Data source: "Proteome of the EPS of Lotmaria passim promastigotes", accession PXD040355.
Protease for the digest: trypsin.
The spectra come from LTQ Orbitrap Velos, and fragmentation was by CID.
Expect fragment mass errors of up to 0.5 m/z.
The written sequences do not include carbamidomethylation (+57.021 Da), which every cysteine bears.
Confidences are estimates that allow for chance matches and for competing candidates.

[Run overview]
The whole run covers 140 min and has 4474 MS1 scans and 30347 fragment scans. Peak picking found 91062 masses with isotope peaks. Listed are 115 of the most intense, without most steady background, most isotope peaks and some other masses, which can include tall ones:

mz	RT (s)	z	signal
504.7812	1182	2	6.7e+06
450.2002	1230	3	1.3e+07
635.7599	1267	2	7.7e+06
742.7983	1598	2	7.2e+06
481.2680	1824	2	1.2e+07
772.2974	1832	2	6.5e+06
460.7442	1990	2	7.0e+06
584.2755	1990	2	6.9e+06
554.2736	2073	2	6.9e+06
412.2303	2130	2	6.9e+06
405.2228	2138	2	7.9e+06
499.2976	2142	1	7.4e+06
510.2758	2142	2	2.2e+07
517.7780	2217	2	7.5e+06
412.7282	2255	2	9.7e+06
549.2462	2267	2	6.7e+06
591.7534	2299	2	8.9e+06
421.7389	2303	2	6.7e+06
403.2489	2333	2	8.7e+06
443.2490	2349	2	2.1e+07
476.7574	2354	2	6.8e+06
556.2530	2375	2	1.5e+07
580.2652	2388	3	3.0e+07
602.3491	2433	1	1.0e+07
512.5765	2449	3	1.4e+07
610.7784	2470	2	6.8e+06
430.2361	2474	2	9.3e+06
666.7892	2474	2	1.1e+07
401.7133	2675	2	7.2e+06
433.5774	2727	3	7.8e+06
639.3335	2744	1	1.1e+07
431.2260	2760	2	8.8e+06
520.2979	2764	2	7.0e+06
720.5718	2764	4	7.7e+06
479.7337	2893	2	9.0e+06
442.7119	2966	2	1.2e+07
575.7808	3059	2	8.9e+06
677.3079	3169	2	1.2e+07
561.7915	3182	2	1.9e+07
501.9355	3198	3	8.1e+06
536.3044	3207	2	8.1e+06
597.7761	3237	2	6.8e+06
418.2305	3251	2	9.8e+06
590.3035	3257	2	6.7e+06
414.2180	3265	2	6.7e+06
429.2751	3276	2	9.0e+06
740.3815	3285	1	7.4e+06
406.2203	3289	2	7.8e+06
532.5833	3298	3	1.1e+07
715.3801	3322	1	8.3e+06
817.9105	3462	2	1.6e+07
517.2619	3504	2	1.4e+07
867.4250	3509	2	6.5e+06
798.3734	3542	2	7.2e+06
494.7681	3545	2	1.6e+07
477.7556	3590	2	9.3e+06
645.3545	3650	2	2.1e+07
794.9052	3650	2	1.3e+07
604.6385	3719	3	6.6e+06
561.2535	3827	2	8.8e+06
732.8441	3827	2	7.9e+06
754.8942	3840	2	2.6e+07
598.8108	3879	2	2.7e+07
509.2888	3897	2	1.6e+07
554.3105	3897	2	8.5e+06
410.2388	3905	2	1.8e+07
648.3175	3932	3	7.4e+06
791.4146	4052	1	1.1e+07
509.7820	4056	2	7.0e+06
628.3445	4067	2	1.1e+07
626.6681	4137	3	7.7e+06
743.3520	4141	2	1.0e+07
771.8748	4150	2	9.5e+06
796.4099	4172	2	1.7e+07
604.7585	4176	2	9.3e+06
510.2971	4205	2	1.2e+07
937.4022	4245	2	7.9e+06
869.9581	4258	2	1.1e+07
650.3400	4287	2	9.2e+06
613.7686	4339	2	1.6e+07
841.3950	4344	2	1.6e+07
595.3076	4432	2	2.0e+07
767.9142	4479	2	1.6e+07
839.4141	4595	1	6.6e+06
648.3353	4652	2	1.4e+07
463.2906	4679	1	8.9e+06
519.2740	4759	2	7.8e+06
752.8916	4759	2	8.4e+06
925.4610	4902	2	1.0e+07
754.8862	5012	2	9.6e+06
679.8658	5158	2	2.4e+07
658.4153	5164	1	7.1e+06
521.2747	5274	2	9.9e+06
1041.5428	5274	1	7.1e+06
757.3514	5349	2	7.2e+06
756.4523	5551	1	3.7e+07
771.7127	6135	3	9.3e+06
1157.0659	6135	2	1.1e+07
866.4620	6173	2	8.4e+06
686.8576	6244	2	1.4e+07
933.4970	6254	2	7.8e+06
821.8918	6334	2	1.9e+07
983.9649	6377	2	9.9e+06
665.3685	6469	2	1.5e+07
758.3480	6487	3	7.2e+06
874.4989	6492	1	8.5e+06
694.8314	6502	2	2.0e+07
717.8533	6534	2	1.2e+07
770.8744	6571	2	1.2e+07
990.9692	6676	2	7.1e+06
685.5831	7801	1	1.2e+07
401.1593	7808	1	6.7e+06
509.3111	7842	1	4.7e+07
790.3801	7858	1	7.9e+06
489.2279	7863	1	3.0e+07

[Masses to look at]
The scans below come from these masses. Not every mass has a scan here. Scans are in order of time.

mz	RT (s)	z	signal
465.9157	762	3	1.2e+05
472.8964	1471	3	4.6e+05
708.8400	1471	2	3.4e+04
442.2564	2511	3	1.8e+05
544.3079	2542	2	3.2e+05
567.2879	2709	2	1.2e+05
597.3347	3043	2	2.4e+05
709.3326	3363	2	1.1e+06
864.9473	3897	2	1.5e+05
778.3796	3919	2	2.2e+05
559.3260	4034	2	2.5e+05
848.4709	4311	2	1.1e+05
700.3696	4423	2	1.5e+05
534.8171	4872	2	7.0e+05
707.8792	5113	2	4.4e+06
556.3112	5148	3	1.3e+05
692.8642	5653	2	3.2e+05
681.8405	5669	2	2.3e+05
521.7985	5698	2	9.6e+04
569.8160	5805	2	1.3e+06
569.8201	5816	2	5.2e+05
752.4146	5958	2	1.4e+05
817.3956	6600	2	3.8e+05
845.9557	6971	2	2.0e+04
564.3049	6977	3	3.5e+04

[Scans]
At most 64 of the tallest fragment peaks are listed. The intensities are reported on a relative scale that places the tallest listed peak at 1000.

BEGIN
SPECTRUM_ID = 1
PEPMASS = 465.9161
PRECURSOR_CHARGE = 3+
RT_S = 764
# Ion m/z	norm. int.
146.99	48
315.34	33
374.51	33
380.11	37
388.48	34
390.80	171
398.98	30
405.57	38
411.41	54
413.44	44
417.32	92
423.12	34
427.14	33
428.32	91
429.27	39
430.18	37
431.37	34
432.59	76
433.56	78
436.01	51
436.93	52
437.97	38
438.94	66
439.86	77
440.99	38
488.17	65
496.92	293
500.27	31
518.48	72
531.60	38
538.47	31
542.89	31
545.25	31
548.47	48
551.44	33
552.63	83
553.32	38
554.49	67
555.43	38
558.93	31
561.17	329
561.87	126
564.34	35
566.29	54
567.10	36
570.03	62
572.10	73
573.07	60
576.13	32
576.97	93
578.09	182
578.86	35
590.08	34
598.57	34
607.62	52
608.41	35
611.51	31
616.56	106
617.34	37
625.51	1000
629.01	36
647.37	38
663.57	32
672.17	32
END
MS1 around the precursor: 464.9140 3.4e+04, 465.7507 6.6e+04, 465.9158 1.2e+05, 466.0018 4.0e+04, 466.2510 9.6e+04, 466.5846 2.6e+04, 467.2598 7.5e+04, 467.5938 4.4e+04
Peaks accounted for: no ion series assigned
Candidates: unassigned

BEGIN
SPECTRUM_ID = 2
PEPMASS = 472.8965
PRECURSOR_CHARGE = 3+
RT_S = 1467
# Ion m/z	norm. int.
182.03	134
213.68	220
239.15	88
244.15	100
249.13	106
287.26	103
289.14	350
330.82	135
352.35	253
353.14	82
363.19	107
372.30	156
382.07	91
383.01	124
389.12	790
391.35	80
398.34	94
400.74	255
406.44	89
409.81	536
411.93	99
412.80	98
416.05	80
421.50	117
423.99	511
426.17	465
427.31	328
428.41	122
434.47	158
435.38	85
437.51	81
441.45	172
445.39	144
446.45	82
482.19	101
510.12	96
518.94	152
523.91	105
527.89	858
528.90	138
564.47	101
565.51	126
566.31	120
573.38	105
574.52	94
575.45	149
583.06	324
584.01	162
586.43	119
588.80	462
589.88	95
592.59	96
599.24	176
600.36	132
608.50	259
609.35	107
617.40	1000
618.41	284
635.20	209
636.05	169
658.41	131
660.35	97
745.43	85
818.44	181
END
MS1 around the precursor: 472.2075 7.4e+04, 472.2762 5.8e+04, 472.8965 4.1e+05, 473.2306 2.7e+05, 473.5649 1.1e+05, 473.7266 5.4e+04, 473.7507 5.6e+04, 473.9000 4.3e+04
Peaks accounted for: 289.14 = y3; 426.17 = y4; 573.38 = y5; 660.35 = y6; 330.82 = y6^2+; 818.44 = y8; 409.81 = y8^2+; 527.89 = y10^2+; 635.20 = y12^2+; 423.99 = y12^3+; 363.19 = b3; 599.24 = b5; 482.19 = b4-H2O
Candidates:
1. FSQHVGTSFHGGR 0.99

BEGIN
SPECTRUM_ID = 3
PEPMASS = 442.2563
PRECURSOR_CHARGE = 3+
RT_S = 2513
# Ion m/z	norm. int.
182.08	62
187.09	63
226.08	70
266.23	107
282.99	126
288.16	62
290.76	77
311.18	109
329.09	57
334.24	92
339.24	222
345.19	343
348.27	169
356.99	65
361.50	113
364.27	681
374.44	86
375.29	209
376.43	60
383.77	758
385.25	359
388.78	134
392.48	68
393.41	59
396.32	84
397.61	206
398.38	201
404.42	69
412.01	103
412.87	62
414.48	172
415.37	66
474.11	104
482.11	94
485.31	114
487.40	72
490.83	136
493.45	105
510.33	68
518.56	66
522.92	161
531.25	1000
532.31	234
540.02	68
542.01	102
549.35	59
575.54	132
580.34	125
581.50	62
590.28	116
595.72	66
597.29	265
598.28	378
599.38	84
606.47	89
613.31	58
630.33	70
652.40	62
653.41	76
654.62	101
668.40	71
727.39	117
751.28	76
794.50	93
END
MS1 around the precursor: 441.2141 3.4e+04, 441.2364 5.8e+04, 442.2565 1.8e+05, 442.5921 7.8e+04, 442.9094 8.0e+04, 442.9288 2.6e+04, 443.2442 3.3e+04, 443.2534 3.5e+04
Peaks accounted for: 288.16 = y2; 345.19 = y3; 474.11 = y4; 531.25 = y5; 630.33 = y6; 727.39 = y7; 364.27 = y7^2+; 396.32 = b4; 598.28 = b6; 348.27 = b7^2+; 794.50 = b8; 397.61 = b8^2+; 490.83 = b10^2+; 613.31 = y6-NH3; 580.34 = b6-H2O; 339.24 = b7-H2O^2+; 388.78 = b8-H2O^2+; 532.31 = y5 isotope; 581.50 = b6-H2O isotope; 599.38 = b6 isotope
Candidates:
1. KGPLTTPVGEGIR 0.99

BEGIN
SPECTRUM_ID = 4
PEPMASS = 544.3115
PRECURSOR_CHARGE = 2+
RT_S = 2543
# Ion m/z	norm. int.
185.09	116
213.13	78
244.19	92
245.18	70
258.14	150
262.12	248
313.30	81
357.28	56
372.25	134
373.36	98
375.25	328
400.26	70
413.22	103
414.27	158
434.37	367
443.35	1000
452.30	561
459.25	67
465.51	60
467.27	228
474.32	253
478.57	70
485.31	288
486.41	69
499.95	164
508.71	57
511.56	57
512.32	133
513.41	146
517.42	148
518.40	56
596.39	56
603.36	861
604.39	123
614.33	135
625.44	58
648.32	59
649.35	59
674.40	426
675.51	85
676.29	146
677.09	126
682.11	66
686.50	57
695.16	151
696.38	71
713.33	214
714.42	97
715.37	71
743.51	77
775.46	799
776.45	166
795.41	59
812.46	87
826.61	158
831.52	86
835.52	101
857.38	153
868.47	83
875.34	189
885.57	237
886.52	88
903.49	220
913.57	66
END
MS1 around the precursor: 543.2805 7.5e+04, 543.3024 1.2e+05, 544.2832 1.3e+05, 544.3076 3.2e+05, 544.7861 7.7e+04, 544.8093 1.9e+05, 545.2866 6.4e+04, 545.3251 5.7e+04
Peaks accounted for: 262.12 = y2; 375.25 = y3; 474.32 = y4; 603.36 = y5; 674.40 = y6; 775.46 = y7; 903.49 = y8; 452.30 = y8^2+; 185.09 = b2; 313.30 = b3; 414.27 = b4; 485.31 = b5; 614.33 = b6; 713.33 = b7; 826.61 = b8; 913.57 = b9; 244.19 = y2-H2O; 357.28 = y3-H2O; 443.35 = y8-H2O^2+; 467.27 = b5-H2O; 596.39 = b6-H2O; 885.57 = a9 or y8-H2O; 486.41 = b5 isotope; 604.39 = y5 isotope; 675.51 = y6 isotope; 714.42 = b7 isotope; 776.45 = y7 isotope
Candidates:
1. ALQTAEVISR 0.99

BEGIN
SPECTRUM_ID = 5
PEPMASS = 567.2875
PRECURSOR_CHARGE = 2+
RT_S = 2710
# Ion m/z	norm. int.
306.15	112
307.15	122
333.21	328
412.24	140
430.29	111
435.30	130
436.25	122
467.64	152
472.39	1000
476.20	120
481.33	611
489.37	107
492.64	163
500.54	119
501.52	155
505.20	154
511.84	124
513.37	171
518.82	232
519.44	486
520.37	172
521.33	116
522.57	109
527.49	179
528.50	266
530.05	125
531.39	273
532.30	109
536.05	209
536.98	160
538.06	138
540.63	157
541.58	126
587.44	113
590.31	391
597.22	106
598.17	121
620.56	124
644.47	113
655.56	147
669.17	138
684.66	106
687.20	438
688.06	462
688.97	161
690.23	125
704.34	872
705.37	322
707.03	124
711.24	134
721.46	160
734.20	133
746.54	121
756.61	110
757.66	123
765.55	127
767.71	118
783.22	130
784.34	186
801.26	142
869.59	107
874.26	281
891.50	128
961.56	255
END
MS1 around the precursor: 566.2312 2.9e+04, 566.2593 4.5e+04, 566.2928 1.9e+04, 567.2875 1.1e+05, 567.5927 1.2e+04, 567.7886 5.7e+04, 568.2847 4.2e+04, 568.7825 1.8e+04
Peaks accounted for: 333.21 = y3; 519.44 = y4; 590.31 = y5; 704.34 = y6; 961.56 = y9; 481.33 = y9^2+; 430.29 = b5; 801.26 = b8; 412.24 = b5-H2O; 597.22 = b7-H2O; 784.34 = b8-NH3; 520.37 = y4 isotope; 705.37 = y6 isotope
Candidates:
1. ATSGINAWGTR 0.99

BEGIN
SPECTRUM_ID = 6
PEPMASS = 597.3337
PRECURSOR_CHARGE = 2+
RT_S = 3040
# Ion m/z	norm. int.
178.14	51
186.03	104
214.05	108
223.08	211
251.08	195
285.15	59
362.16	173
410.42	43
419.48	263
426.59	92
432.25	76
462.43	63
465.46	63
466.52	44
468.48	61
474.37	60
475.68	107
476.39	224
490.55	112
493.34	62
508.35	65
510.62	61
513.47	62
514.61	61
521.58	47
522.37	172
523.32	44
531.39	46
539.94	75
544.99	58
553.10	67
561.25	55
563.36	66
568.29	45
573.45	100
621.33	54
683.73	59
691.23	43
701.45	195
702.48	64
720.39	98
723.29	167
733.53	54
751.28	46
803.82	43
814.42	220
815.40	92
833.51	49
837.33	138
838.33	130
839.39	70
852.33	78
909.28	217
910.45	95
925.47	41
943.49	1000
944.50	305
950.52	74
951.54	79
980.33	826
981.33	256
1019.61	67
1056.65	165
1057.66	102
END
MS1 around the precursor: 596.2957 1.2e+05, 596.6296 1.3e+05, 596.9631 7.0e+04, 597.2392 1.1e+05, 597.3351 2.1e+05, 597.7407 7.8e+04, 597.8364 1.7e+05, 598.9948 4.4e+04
Peaks accounted for: 474.37 = y4; 573.45 = y5; 701.45 = y6; 814.42 = y7; 943.49 = y8; 1056.65 = y9; 251.08 = b2; 493.34 = b4; 621.33 = b5; 720.39 = b6; 833.51 = b7; 1019.61 = b9; 925.47 = y8-H2O; 362.16 = b3-H2O; 223.08 = a2; 944.50 = y8 isotope; 1057.66 = y9 isotope
Candidates:
1. HIEIQVIADR 0.99

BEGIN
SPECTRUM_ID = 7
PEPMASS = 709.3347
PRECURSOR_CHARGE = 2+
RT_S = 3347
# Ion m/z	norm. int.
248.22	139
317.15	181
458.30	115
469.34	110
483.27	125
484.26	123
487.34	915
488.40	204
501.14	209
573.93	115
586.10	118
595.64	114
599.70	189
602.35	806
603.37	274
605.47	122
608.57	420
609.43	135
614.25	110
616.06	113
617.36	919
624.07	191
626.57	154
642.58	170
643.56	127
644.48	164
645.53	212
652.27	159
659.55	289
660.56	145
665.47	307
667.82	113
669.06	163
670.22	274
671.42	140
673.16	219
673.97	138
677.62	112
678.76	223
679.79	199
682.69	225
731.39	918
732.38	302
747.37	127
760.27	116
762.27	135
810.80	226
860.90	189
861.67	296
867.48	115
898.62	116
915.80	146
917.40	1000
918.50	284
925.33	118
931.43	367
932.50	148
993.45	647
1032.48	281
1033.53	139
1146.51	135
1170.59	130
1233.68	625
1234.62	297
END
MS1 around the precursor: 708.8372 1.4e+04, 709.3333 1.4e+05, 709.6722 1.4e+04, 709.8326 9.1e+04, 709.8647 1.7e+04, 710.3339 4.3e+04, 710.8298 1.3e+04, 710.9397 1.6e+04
Peaks accounted for: 248.22 = y2; 487.34 = y5; 602.35 = y6; 731.39 = y7; 917.40 = y8; 1032.48 = y9; 1146.51 = y10; 573.93 = y10^2+; 1233.68 = y11; 617.36 = y11^2+; 501.14 = b5; 931.43 = b8; 1170.59 = b11; 469.34 = y5-H2O; 483.27 = b5-H2O; 670.22 = b6-NH3; 488.40 = y5 isotope; 603.37 = y6 isotope; 732.38 = y7 isotope; 918.50 = y8 isotope; 932.50 = b8 isotope; 1033.53 = y9 isotope; 1234.62 = y11 isotope
Candidates:
1. AISNDWEDPAATK 0.99

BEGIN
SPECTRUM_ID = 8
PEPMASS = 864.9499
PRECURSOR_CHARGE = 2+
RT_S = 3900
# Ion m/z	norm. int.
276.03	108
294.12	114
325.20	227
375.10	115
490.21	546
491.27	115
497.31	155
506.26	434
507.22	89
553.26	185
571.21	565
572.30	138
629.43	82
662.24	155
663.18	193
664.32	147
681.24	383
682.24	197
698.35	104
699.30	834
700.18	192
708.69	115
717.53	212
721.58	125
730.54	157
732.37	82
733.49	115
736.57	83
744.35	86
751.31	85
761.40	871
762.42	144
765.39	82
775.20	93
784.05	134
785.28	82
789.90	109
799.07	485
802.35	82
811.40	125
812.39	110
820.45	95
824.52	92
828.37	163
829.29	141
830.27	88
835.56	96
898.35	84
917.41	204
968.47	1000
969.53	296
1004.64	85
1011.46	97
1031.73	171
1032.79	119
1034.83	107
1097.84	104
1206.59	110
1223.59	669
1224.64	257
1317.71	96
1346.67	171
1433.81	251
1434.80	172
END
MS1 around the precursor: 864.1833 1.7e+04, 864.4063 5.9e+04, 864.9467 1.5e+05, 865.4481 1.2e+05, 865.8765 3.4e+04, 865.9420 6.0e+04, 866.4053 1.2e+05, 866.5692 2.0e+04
Peaks accounted for: 506.26 = y4; 664.32 = y6; 761.40 = y7; 917.41 = y8; 1346.67 = y12; 730.54 = y13^2+; 698.35 = b7; 968.47 = b9; 1223.59 = b12; 1433.81 = b14; 717.53 = b14^2+; 799.07 = b15^2+; 744.35 = y7-NH3; 1206.59 = b12-NH3; 507.22 = y4 isotope; 762.42 = y7 isotope; 969.53 = b9 isotope; 1224.64 = b12 isotope; 1434.80 = b14 isotope
Candidates:
1. GVIIGEENRPGTPIYN 0.99

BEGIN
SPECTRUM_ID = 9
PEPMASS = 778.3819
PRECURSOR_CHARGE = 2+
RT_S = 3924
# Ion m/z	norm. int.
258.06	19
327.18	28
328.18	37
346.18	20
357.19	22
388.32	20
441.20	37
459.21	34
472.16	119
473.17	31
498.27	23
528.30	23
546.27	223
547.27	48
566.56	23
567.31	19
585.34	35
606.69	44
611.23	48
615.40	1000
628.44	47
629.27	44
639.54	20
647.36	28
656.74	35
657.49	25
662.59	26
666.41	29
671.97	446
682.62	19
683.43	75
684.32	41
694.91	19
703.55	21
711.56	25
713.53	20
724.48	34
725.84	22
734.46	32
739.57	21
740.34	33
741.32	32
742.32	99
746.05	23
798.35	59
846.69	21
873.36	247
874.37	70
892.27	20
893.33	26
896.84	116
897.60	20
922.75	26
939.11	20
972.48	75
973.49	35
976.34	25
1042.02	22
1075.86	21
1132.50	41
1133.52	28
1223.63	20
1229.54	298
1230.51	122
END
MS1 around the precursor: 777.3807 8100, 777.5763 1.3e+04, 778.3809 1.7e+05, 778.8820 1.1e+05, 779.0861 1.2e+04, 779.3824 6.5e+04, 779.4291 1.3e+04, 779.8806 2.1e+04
Peaks accounted for: 546.27 = y5; 873.36 = y8; 972.48 = y9; 1132.50 = y10; 1229.54 = y11; 615.40 = y11^2+; 671.97 = y12^2+; 327.18 = b3; 683.43 = b6; 798.35 = b7; 472.16 = y4-NH3; 528.30 = y5-H2O; 740.34 = y7-H2O; 666.41 = b6-NH3; 473.17 = y4-NH3 isotope; 547.27 = y5 isotope; 684.32 = b6 isotope; 874.37 = y8 isotope; 973.49 = y9 isotope; 1133.52 = y10 isotope; 1230.51 = y11 isotope
Candidates:
1. VNLPCVDPDGTVNR 0.99

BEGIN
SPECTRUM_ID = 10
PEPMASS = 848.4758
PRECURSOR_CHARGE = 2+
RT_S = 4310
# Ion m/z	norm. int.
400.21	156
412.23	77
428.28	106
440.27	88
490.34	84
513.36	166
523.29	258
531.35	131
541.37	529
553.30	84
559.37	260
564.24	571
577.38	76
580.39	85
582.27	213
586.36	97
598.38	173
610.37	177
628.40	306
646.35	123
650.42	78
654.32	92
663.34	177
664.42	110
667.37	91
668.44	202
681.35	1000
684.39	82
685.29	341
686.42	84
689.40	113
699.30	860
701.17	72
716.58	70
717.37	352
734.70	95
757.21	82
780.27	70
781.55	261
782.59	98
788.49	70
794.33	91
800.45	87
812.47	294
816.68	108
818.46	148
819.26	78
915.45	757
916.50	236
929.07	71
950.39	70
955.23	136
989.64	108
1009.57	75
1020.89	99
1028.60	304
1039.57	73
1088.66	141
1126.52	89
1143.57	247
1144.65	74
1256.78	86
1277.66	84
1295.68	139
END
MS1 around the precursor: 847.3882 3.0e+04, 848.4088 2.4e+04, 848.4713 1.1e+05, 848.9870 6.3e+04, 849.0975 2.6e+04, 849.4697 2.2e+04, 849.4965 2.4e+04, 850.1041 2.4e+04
Peaks accounted for: 531.35 = y5; 689.40 = y7; 818.46 = y8; 915.45 = y9; 1028.60 = y10; 1143.57 = y11; 1256.78 = y12; 685.29 = y13^2+; 440.27 = b4; 553.30 = b5; 668.44 = b6; 781.55 = b7; 800.45 = y8-H2O; 1126.52 = y11-NH3; 650.42 = b6-H2O; 989.64 = b9-H2O; 412.23 = a4; 782.59 = b7 isotope; 916.50 = y9 isotope; 1144.65 = y11 isotope
Candidates:
1. KVVLLDIPEGTAVGER 0.90

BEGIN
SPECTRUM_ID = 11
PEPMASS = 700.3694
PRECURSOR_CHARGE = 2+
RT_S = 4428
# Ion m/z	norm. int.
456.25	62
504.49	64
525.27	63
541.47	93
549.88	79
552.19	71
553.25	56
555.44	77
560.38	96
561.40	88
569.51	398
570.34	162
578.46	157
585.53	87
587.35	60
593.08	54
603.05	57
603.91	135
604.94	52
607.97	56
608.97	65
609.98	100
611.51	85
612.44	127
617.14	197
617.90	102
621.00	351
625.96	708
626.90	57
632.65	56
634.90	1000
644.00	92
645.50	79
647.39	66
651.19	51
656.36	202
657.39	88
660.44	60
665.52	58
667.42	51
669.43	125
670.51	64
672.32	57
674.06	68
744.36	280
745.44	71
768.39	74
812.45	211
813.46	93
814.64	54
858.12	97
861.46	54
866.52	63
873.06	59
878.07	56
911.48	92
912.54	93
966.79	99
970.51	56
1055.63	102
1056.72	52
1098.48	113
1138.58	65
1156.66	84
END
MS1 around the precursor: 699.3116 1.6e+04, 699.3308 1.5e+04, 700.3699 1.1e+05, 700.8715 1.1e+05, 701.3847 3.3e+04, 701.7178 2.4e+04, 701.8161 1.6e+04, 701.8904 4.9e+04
Peaks accounted for: 656.36 = y6; 812.45 = y7; 911.48 = y8; 456.25 = y8^2+; 1055.63 = y10; 1156.66 = y11; 744.36 = b7; 970.51 = b9; 1098.48 = b10; 578.46 = b11^2+; 634.90 = b12^2+; 625.96 = b12-H2O^2+; 657.39 = y6 isotope; 745.44 = b7 isotope; 813.46 = y7 isotope; 1056.72 = y10 isotope
Candidates:
1. WGTGSVRPEQGLL 0.99

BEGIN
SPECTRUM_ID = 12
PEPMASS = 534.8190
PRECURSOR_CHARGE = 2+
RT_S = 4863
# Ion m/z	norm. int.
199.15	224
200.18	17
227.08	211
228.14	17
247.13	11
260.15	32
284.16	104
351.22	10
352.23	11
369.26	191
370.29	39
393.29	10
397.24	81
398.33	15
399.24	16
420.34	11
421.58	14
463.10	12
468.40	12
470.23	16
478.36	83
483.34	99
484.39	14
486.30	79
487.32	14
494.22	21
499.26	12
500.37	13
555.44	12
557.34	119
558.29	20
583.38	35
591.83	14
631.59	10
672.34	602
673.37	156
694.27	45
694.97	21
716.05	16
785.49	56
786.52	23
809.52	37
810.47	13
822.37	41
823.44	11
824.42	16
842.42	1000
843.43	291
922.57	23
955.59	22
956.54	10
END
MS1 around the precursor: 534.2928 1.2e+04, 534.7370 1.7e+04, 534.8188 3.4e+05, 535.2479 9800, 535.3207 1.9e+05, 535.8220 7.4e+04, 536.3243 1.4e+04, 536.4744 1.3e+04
Peaks accounted for: 260.15 = y2; 486.30 = y4; 557.34 = y5; 672.34 = y6; 785.49 = y7; 842.42 = y8; 955.59 = y9; 478.36 = y9^2+; 227.08 = b2; 284.16 = b3; 397.24 = b4; 583.38 = b6; 809.52 = b8; 922.57 = b9; 494.22 = b5-H2O; 199.15 = a2; 369.26 = a4; 398.33 = b4 isotope; 487.32 = y4 isotope; 558.29 = y5 isotope; 673.37 = y6 isotope; 786.52 = y7 isotope; 810.47 = b8 isotope; 843.43 = y8 isotope; 956.54 = y9 isotope
Candidates:
1. LLGIDAPELK 0.99

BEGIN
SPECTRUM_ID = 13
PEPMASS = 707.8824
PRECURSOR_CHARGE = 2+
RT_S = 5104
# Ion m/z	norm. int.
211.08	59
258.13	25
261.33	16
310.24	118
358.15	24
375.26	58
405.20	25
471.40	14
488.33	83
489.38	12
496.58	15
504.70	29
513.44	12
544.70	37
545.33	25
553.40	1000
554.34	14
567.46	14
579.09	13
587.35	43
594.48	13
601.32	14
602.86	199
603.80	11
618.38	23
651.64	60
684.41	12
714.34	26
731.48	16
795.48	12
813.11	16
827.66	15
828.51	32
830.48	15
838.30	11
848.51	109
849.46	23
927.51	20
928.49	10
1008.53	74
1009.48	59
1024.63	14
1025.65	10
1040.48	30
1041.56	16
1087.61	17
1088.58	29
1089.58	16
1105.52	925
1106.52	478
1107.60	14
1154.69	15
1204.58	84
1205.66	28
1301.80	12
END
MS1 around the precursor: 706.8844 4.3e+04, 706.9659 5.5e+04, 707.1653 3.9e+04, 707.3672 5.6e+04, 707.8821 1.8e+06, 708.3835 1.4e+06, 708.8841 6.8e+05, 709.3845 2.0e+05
Peaks accounted for: 375.26 = y4; 488.33 = y5; 587.35 = y6; 848.51 = y8; 1008.53 = y9; 504.70 = y9^2+; 1105.52 = y10; 553.40 = y10^2+; 1204.58 = y11; 602.86 = y11^2+; 651.64 = y12^2+; 211.08 = b2; 310.24 = b3; 714.34 = b6; 828.51 = b7; 927.51 = b8; 1040.48 = b9; 358.15 = y4-NH3; 1088.58 = y10-NH3; 489.38 = y5 isotope; 849.46 = y8 isotope; 928.49 = b8 isotope; 1009.48 = y9 isotope; 1041.56 = b9 isotope; 1089.58 = y10-NH3 isotope; 1106.52 = y10 isotope; 1205.66 = y11 isotope
Candidates:
1. LPVPCFNVINGGK 0.99

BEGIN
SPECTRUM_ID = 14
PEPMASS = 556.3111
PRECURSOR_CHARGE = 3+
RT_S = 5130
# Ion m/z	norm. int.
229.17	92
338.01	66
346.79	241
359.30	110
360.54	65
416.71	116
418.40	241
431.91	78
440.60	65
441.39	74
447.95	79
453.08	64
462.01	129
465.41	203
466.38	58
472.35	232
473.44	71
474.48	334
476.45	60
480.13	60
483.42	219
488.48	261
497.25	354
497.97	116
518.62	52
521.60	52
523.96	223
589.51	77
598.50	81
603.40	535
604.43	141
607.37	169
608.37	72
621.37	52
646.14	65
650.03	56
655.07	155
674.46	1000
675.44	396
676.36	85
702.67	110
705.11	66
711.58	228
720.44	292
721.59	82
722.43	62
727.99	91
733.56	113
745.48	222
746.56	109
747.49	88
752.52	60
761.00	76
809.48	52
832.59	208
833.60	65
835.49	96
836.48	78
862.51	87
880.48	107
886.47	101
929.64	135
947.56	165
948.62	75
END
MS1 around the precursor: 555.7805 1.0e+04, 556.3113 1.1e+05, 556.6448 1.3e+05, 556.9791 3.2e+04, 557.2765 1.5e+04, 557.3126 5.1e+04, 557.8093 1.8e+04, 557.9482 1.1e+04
Peaks accounted for: no ion series assigned
Candidates: none found

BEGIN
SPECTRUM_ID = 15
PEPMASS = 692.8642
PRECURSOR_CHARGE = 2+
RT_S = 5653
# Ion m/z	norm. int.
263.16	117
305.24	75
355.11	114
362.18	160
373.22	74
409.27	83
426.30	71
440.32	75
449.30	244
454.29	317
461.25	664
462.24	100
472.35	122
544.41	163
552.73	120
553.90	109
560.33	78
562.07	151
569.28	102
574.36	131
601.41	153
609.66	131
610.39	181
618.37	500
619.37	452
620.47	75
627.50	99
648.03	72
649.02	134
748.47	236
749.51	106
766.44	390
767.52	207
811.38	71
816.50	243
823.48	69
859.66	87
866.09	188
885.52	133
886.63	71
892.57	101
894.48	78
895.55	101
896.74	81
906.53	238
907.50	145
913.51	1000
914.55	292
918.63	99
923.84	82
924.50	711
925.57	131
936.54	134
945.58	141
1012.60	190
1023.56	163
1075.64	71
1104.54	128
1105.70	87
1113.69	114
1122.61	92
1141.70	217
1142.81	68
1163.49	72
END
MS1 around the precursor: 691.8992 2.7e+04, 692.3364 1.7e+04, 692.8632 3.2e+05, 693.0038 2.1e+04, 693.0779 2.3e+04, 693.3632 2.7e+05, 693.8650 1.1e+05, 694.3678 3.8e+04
Peaks accounted for: 305.24 = y3; 362.18 = y4; 449.30 = y5; 766.44 = y8; 913.51 = y9; 1012.60 = y10; 1113.69 = y11; 373.22 = b4; 472.35 = b5; 823.48 = b8; 936.54 = b9; 1023.56 = b10; 895.55 = y9-H2O; 355.11 = b4-H2O; 454.29 = b5-H2O; 1163.49 = b12-H2O; 601.41 = b6-H2O or y7-H2O; 619.37 = y7 or b6; 748.47 = y8-H2O or b7-H2O; 767.52 = y8 isotope; 914.55 = y9 isotope
Candidates:
1. GDVTVFFGLSGTGK 0.90

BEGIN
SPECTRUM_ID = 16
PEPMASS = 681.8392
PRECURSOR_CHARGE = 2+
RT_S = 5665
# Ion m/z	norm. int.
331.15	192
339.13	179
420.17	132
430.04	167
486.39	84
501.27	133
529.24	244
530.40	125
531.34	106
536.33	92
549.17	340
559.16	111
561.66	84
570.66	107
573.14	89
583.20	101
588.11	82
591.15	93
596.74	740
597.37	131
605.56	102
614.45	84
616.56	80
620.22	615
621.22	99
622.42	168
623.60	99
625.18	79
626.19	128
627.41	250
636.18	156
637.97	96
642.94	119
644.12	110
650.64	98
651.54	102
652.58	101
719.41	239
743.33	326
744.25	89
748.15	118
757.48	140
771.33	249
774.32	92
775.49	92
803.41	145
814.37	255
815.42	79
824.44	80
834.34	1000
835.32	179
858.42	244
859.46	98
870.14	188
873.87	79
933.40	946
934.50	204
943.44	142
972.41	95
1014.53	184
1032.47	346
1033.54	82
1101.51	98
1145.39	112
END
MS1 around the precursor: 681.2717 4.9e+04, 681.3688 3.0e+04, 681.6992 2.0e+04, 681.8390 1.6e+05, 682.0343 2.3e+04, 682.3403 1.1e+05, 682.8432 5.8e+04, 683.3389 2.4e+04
Peaks accounted for: 420.17 = y4; 549.17 = y5; 620.22 = y6; 719.41 = y7; 834.34 = y8; 933.40 = y9; 1032.47 = y10; 596.74 = y11^2+; 430.04 = b4; 529.24 = b5; 743.33 = b7; 814.37 = b8; 943.44 = b9; 1145.39 = b11; 626.19 = b6-H2O; 501.27 = a5; 331.15 = b3 or y3-H2O; 1014.53 = b10 or y10-H2O; 621.22 = y6 isotope; 744.25 = b7 isotope; 815.42 = b8 isotope; 835.32 = y8 isotope; 934.50 = y9 isotope; 1033.54 = y10 isotope
Candidates:
1. GLCVVDVAEAMAK 0.99

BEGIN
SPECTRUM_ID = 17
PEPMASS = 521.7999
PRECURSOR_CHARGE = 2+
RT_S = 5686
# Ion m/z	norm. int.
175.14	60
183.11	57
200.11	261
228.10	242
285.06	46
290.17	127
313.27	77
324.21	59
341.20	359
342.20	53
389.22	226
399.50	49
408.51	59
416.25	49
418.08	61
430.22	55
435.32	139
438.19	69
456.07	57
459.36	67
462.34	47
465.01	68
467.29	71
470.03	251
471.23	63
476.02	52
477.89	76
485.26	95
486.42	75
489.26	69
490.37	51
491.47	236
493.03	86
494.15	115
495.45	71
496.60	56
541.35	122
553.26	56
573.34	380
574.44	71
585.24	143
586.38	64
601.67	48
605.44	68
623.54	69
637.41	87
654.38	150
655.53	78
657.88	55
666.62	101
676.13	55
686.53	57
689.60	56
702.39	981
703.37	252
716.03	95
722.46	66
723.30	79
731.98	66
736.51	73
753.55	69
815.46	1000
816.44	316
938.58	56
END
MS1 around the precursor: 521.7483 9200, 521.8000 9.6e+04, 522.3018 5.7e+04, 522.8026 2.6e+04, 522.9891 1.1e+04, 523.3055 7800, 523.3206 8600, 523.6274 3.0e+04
Peaks accounted for: 175.14 = y1; 290.17 = y2; 389.22 = y3; 573.34 = y5; 702.39 = y6; 815.46 = y7; 228.10 = b2; 341.20 = b3; 541.35 = b5; 654.38 = b6; 753.55 = b7; 485.26 = y4-NH3; 324.21 = b3-NH3; 637.41 = b6-NH3; 736.51 = b7-NH3; 200.11 = a2; 313.27 = a3; 574.44 = y5 isotope; 655.53 = b6 isotope; 703.37 = y6 isotope; 816.44 = y7 isotope
Candidates:
1. NLLEALVDR 0.99

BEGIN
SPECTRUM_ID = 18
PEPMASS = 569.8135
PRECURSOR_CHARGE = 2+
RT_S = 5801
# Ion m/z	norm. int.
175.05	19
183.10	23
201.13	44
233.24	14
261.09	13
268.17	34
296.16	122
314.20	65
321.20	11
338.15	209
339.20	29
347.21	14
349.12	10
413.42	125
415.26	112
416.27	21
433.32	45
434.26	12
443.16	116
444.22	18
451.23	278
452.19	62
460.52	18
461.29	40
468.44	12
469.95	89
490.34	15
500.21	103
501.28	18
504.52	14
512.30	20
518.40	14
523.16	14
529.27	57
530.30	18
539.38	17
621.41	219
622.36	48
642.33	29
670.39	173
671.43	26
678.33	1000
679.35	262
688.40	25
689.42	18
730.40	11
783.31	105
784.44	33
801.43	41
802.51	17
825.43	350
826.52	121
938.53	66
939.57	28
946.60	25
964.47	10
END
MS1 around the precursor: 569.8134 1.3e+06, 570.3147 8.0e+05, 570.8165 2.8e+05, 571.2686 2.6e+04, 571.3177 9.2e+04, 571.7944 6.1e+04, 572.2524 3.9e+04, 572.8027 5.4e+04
Peaks accounted for: 338.15 = y2; 451.23 = y3; 621.41 = y5; 678.33 = y6; 825.43 = y7; 413.42 = y7^2+; 938.53 = y8; 469.95 = y8^2+; 201.13 = b2; 314.20 = b3; 461.29 = b4; 688.40 = b7; 801.43 = b8; 964.47 = b9; 183.10 = b2-H2O; 296.16 = b3-H2O; 443.16 = b4-H2O; 500.21 = b5-H2O; 670.39 = b7-H2O; 783.31 = b8-H2O; 946.60 = b9-H2O; 444.22 = b4-H2O isotope; 452.19 = y3 isotope; 501.28 = b5-H2O isotope; 622.36 = y5 isotope; 671.43 = b7-H2O isotope; 679.35 = y6 isotope; 802.51 = b8 isotope; 826.52 = y7 isotope; 939.57 = y8 isotope
Candidates:
1. EALFGGLLYR 0.99

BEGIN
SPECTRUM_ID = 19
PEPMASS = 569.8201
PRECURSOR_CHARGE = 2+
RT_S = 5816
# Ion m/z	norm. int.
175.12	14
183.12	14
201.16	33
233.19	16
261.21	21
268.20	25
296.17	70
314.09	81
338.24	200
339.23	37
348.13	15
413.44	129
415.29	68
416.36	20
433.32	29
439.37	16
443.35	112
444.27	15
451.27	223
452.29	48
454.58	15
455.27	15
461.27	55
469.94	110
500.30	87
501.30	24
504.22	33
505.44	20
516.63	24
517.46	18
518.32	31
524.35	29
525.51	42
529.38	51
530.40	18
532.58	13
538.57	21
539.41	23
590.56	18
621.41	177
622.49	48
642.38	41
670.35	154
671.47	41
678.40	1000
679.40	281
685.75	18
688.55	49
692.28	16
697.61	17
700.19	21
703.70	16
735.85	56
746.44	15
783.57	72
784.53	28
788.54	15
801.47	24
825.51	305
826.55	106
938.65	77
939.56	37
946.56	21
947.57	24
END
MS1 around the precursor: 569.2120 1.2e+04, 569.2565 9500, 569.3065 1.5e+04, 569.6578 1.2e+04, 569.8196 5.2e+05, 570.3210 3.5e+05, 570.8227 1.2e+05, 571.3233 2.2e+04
Same precursor as scan 18 and at about the same time. Shared peaks include that scan's y2, y3, y5, y6, y7, y7^2+, y8 and y8^2+.
Peaks accounted for: 175.12 = y1; 338.24 = y2; 451.27 = y3; 621.41 = y5; 678.40 = y6; 825.51 = y7; 413.44 = y7^2+; 938.65 = y8; 469.94 = y8^2+; 201.16 = b2; 314.09 = b3; 461.27 = b4; 518.32 = b5; 688.55 = b7; 801.47 = b8; 296.17 = b3-H2O; 443.35 = b4-H2O; 500.30 = b5-H2O; 670.35 = b7-H2O; 783.57 = b8-H2O; 946.56 = b9-H2O; 444.27 = b4-H2O isotope; 452.29 = y3 isotope; 501.30 = b5-H2O isotope; 622.49 = y5 isotope; 671.47 = b7-H2O isotope; 679.40 = y6 isotope; 784.53 = b8-H2O isotope; 826.55 = y7 isotope; 939.56 = y8 isotope
Candidates:
1. EALFGGLLYR 0.99

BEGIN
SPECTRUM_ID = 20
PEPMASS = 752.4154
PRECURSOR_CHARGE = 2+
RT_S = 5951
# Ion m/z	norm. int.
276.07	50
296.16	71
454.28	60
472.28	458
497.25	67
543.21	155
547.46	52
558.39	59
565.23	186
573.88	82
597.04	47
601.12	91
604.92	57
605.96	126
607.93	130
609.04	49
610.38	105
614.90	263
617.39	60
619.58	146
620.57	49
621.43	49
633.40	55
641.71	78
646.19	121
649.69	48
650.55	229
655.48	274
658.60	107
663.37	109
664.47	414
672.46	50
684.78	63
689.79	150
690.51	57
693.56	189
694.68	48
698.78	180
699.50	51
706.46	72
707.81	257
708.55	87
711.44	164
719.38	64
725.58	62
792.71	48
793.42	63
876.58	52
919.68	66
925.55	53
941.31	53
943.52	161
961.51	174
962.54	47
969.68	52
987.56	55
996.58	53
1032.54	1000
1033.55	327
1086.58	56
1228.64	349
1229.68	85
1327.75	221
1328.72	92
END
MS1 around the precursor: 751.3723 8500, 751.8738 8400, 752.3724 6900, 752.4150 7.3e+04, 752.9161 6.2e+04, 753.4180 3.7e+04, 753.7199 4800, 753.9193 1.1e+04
Peaks accounted for: 276.07 = y3; 472.28 = y5; 543.21 = y6; 706.46 = y7; 793.42 = y8; 497.25 = b4; 610.38 = b5; 711.44 = b6; 961.51 = b8; 1032.54 = b9; 1228.64 = b11; 614.90 = b11^2+; 1327.75 = b12; 664.47 = b12^2+; 454.28 = y5-H2O; 876.58 = y9-H2O; 943.52 = b8-H2O; 962.54 = b8 isotope; 1033.55 = b9 isotope; 1229.68 = b11 isotope; 1328.72 = b12 isotope
Candidates:
1. IHFVLTSYAPVVSA 0.99

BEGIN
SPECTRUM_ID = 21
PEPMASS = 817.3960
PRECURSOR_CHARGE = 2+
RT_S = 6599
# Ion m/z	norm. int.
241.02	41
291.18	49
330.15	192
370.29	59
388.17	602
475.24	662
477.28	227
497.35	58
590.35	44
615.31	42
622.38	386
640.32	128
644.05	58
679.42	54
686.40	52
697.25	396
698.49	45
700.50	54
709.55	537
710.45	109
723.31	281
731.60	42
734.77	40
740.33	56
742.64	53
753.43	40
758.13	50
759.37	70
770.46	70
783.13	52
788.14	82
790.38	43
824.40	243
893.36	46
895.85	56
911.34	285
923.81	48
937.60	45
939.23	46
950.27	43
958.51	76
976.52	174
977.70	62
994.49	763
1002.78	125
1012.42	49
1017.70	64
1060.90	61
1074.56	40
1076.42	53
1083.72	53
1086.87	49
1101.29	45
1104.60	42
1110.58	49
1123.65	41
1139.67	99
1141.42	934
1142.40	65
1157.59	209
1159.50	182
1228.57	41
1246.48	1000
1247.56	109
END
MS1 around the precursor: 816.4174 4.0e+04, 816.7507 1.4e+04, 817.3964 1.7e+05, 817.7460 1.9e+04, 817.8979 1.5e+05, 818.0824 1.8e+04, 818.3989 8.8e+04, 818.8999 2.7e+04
Peaks accounted for: 291.18 = y3; 388.17 = y4; 475.24 = y5; 622.38 = y6; 723.31 = y7; 824.40 = y8; 937.60 = y9; 994.49 = y10; 1157.59 = y11; 330.15 = b3; 477.28 = b4; 640.32 = b5; 697.25 = b6; 911.34 = b8; 1012.42 = b9; 1159.50 = b10; 1246.48 = b11; 370.29 = y4-H2O; 976.52 = y10-H2O; 241.02 = b2-H2O; 893.36 = b8-H2O; 1141.42 = b10-H2O; 1228.57 = b11-H2O; 977.70 = y10-H2O isotope; 1142.40 = b10-H2O isotope; 1247.56 = b11 isotope
Candidates:
1. (ac)-SEAFYGLTTFSPSGK 0.99

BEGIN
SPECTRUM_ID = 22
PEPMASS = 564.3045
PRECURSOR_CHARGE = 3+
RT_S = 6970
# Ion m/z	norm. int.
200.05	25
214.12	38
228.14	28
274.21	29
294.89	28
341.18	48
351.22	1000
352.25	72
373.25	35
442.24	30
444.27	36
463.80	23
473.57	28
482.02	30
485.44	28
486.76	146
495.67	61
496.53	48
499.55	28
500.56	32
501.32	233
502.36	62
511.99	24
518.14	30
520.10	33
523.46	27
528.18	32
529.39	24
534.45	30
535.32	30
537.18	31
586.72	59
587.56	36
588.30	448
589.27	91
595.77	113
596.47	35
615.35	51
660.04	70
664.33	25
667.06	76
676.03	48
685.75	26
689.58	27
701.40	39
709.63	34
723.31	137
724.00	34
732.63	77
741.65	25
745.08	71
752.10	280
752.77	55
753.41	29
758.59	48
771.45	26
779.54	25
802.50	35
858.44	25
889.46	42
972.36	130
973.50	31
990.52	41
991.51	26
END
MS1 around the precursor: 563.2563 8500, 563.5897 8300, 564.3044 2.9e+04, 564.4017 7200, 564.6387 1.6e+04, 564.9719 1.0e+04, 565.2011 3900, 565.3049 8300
Peaks accounted for: 274.21 = y2; 373.25 = y3; 444.27 = y4; 501.32 = y5; 588.30 = y6; 701.40 = y7; 351.22 = y7^2+; 802.50 = y8; 228.14 = b2; 341.18 = b3; 442.24 = b4; 889.46 = b8; 990.52 = b9; 595.77 = b11^2+; 723.31 = y14-H2O^2+; 486.76 = b9-H2O^2+; 502.36 = y5 isotope; 589.27 = y6 isotope; 991.51 = b9 isotope
Candidates:
1. NLLTNAMMTISGAVVR 0.99

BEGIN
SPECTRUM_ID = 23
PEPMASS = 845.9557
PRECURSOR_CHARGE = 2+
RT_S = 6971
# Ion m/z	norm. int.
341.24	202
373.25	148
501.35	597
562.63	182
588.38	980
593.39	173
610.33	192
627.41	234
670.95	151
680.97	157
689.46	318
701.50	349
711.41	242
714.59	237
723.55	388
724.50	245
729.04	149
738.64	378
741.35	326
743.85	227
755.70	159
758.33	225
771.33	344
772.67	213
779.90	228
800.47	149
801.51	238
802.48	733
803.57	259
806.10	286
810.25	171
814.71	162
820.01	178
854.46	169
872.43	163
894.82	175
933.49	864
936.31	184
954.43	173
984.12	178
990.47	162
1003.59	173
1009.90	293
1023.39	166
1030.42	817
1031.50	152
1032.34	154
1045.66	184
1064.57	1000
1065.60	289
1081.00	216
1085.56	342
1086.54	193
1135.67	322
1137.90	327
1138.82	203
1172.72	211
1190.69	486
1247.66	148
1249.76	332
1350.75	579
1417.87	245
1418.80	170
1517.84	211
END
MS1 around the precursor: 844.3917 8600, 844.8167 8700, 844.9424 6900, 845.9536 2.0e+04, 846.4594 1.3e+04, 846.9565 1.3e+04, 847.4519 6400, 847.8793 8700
The same neutral mass as scan 22, in a different charge state and at about the same time. Shared peaks include that scan's b3, b9, y3, y5, y6, y7 and y8.
Peaks accounted for: 373.25 = y3; 501.35 = y5; 588.38 = y6; 701.50 = y7; 802.48 = y8; 933.49 = y9; 1064.57 = y10; 1135.67 = y11; 1249.76 = y12; 1350.75 = y13; 341.24 = b3; 627.41 = b6; 758.33 = b7; 990.47 = b9; 1190.69 = b11; 1247.66 = b12; 1417.87 = b14; 610.33 = b6-NH3; 741.35 = b7-NH3; 872.43 = b8-NH3; 1085.56 = b10-H2O; 1172.72 = b11-H2O; 803.57 = y8 isotope; 1065.60 = y10 isotope; 1086.54 = b10-H2O isotope; 1418.80 = b14 isotope
Candidates:
1. NLLTNAMMTISGAVVR 0.99

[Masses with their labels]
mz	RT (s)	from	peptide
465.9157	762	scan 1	no label
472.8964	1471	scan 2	FSQHVGTSFHGGR
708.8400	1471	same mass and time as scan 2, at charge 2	FSQHVGTSFHGGR
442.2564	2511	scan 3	KGPLTTPVGEGIR
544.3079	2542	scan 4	ALQTAEVISR
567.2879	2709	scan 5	ATSGINAWGTR
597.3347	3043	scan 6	HIEIQVIADR
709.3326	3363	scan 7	AISNDWEDPAATK
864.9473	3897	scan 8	GVIIGEENRPGTPIYN
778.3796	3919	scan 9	VNLPCVDPDGTVNR
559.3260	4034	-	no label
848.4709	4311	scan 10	KVVLLDIPEGTAVGER
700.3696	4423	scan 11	WGTGSVRPEQGLL
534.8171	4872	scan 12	LLGIDAPELK
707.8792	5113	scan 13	LPVPCFNVINGGK
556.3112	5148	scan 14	no label
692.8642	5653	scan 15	GDVTVFFGLSGTGK
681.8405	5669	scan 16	GLCVVDVAEAMAK
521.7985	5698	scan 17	NLLEALVDR
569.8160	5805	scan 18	EALFGGLLYR
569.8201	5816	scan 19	EALFGGLLYR
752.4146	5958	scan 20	IHFVLTSYAPVVSA
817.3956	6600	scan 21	(ac)-SEAFYGLTTFSPSGK
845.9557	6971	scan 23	NLLTNAMMTISGAVVR
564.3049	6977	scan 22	NLLTNAMMTISGAVVR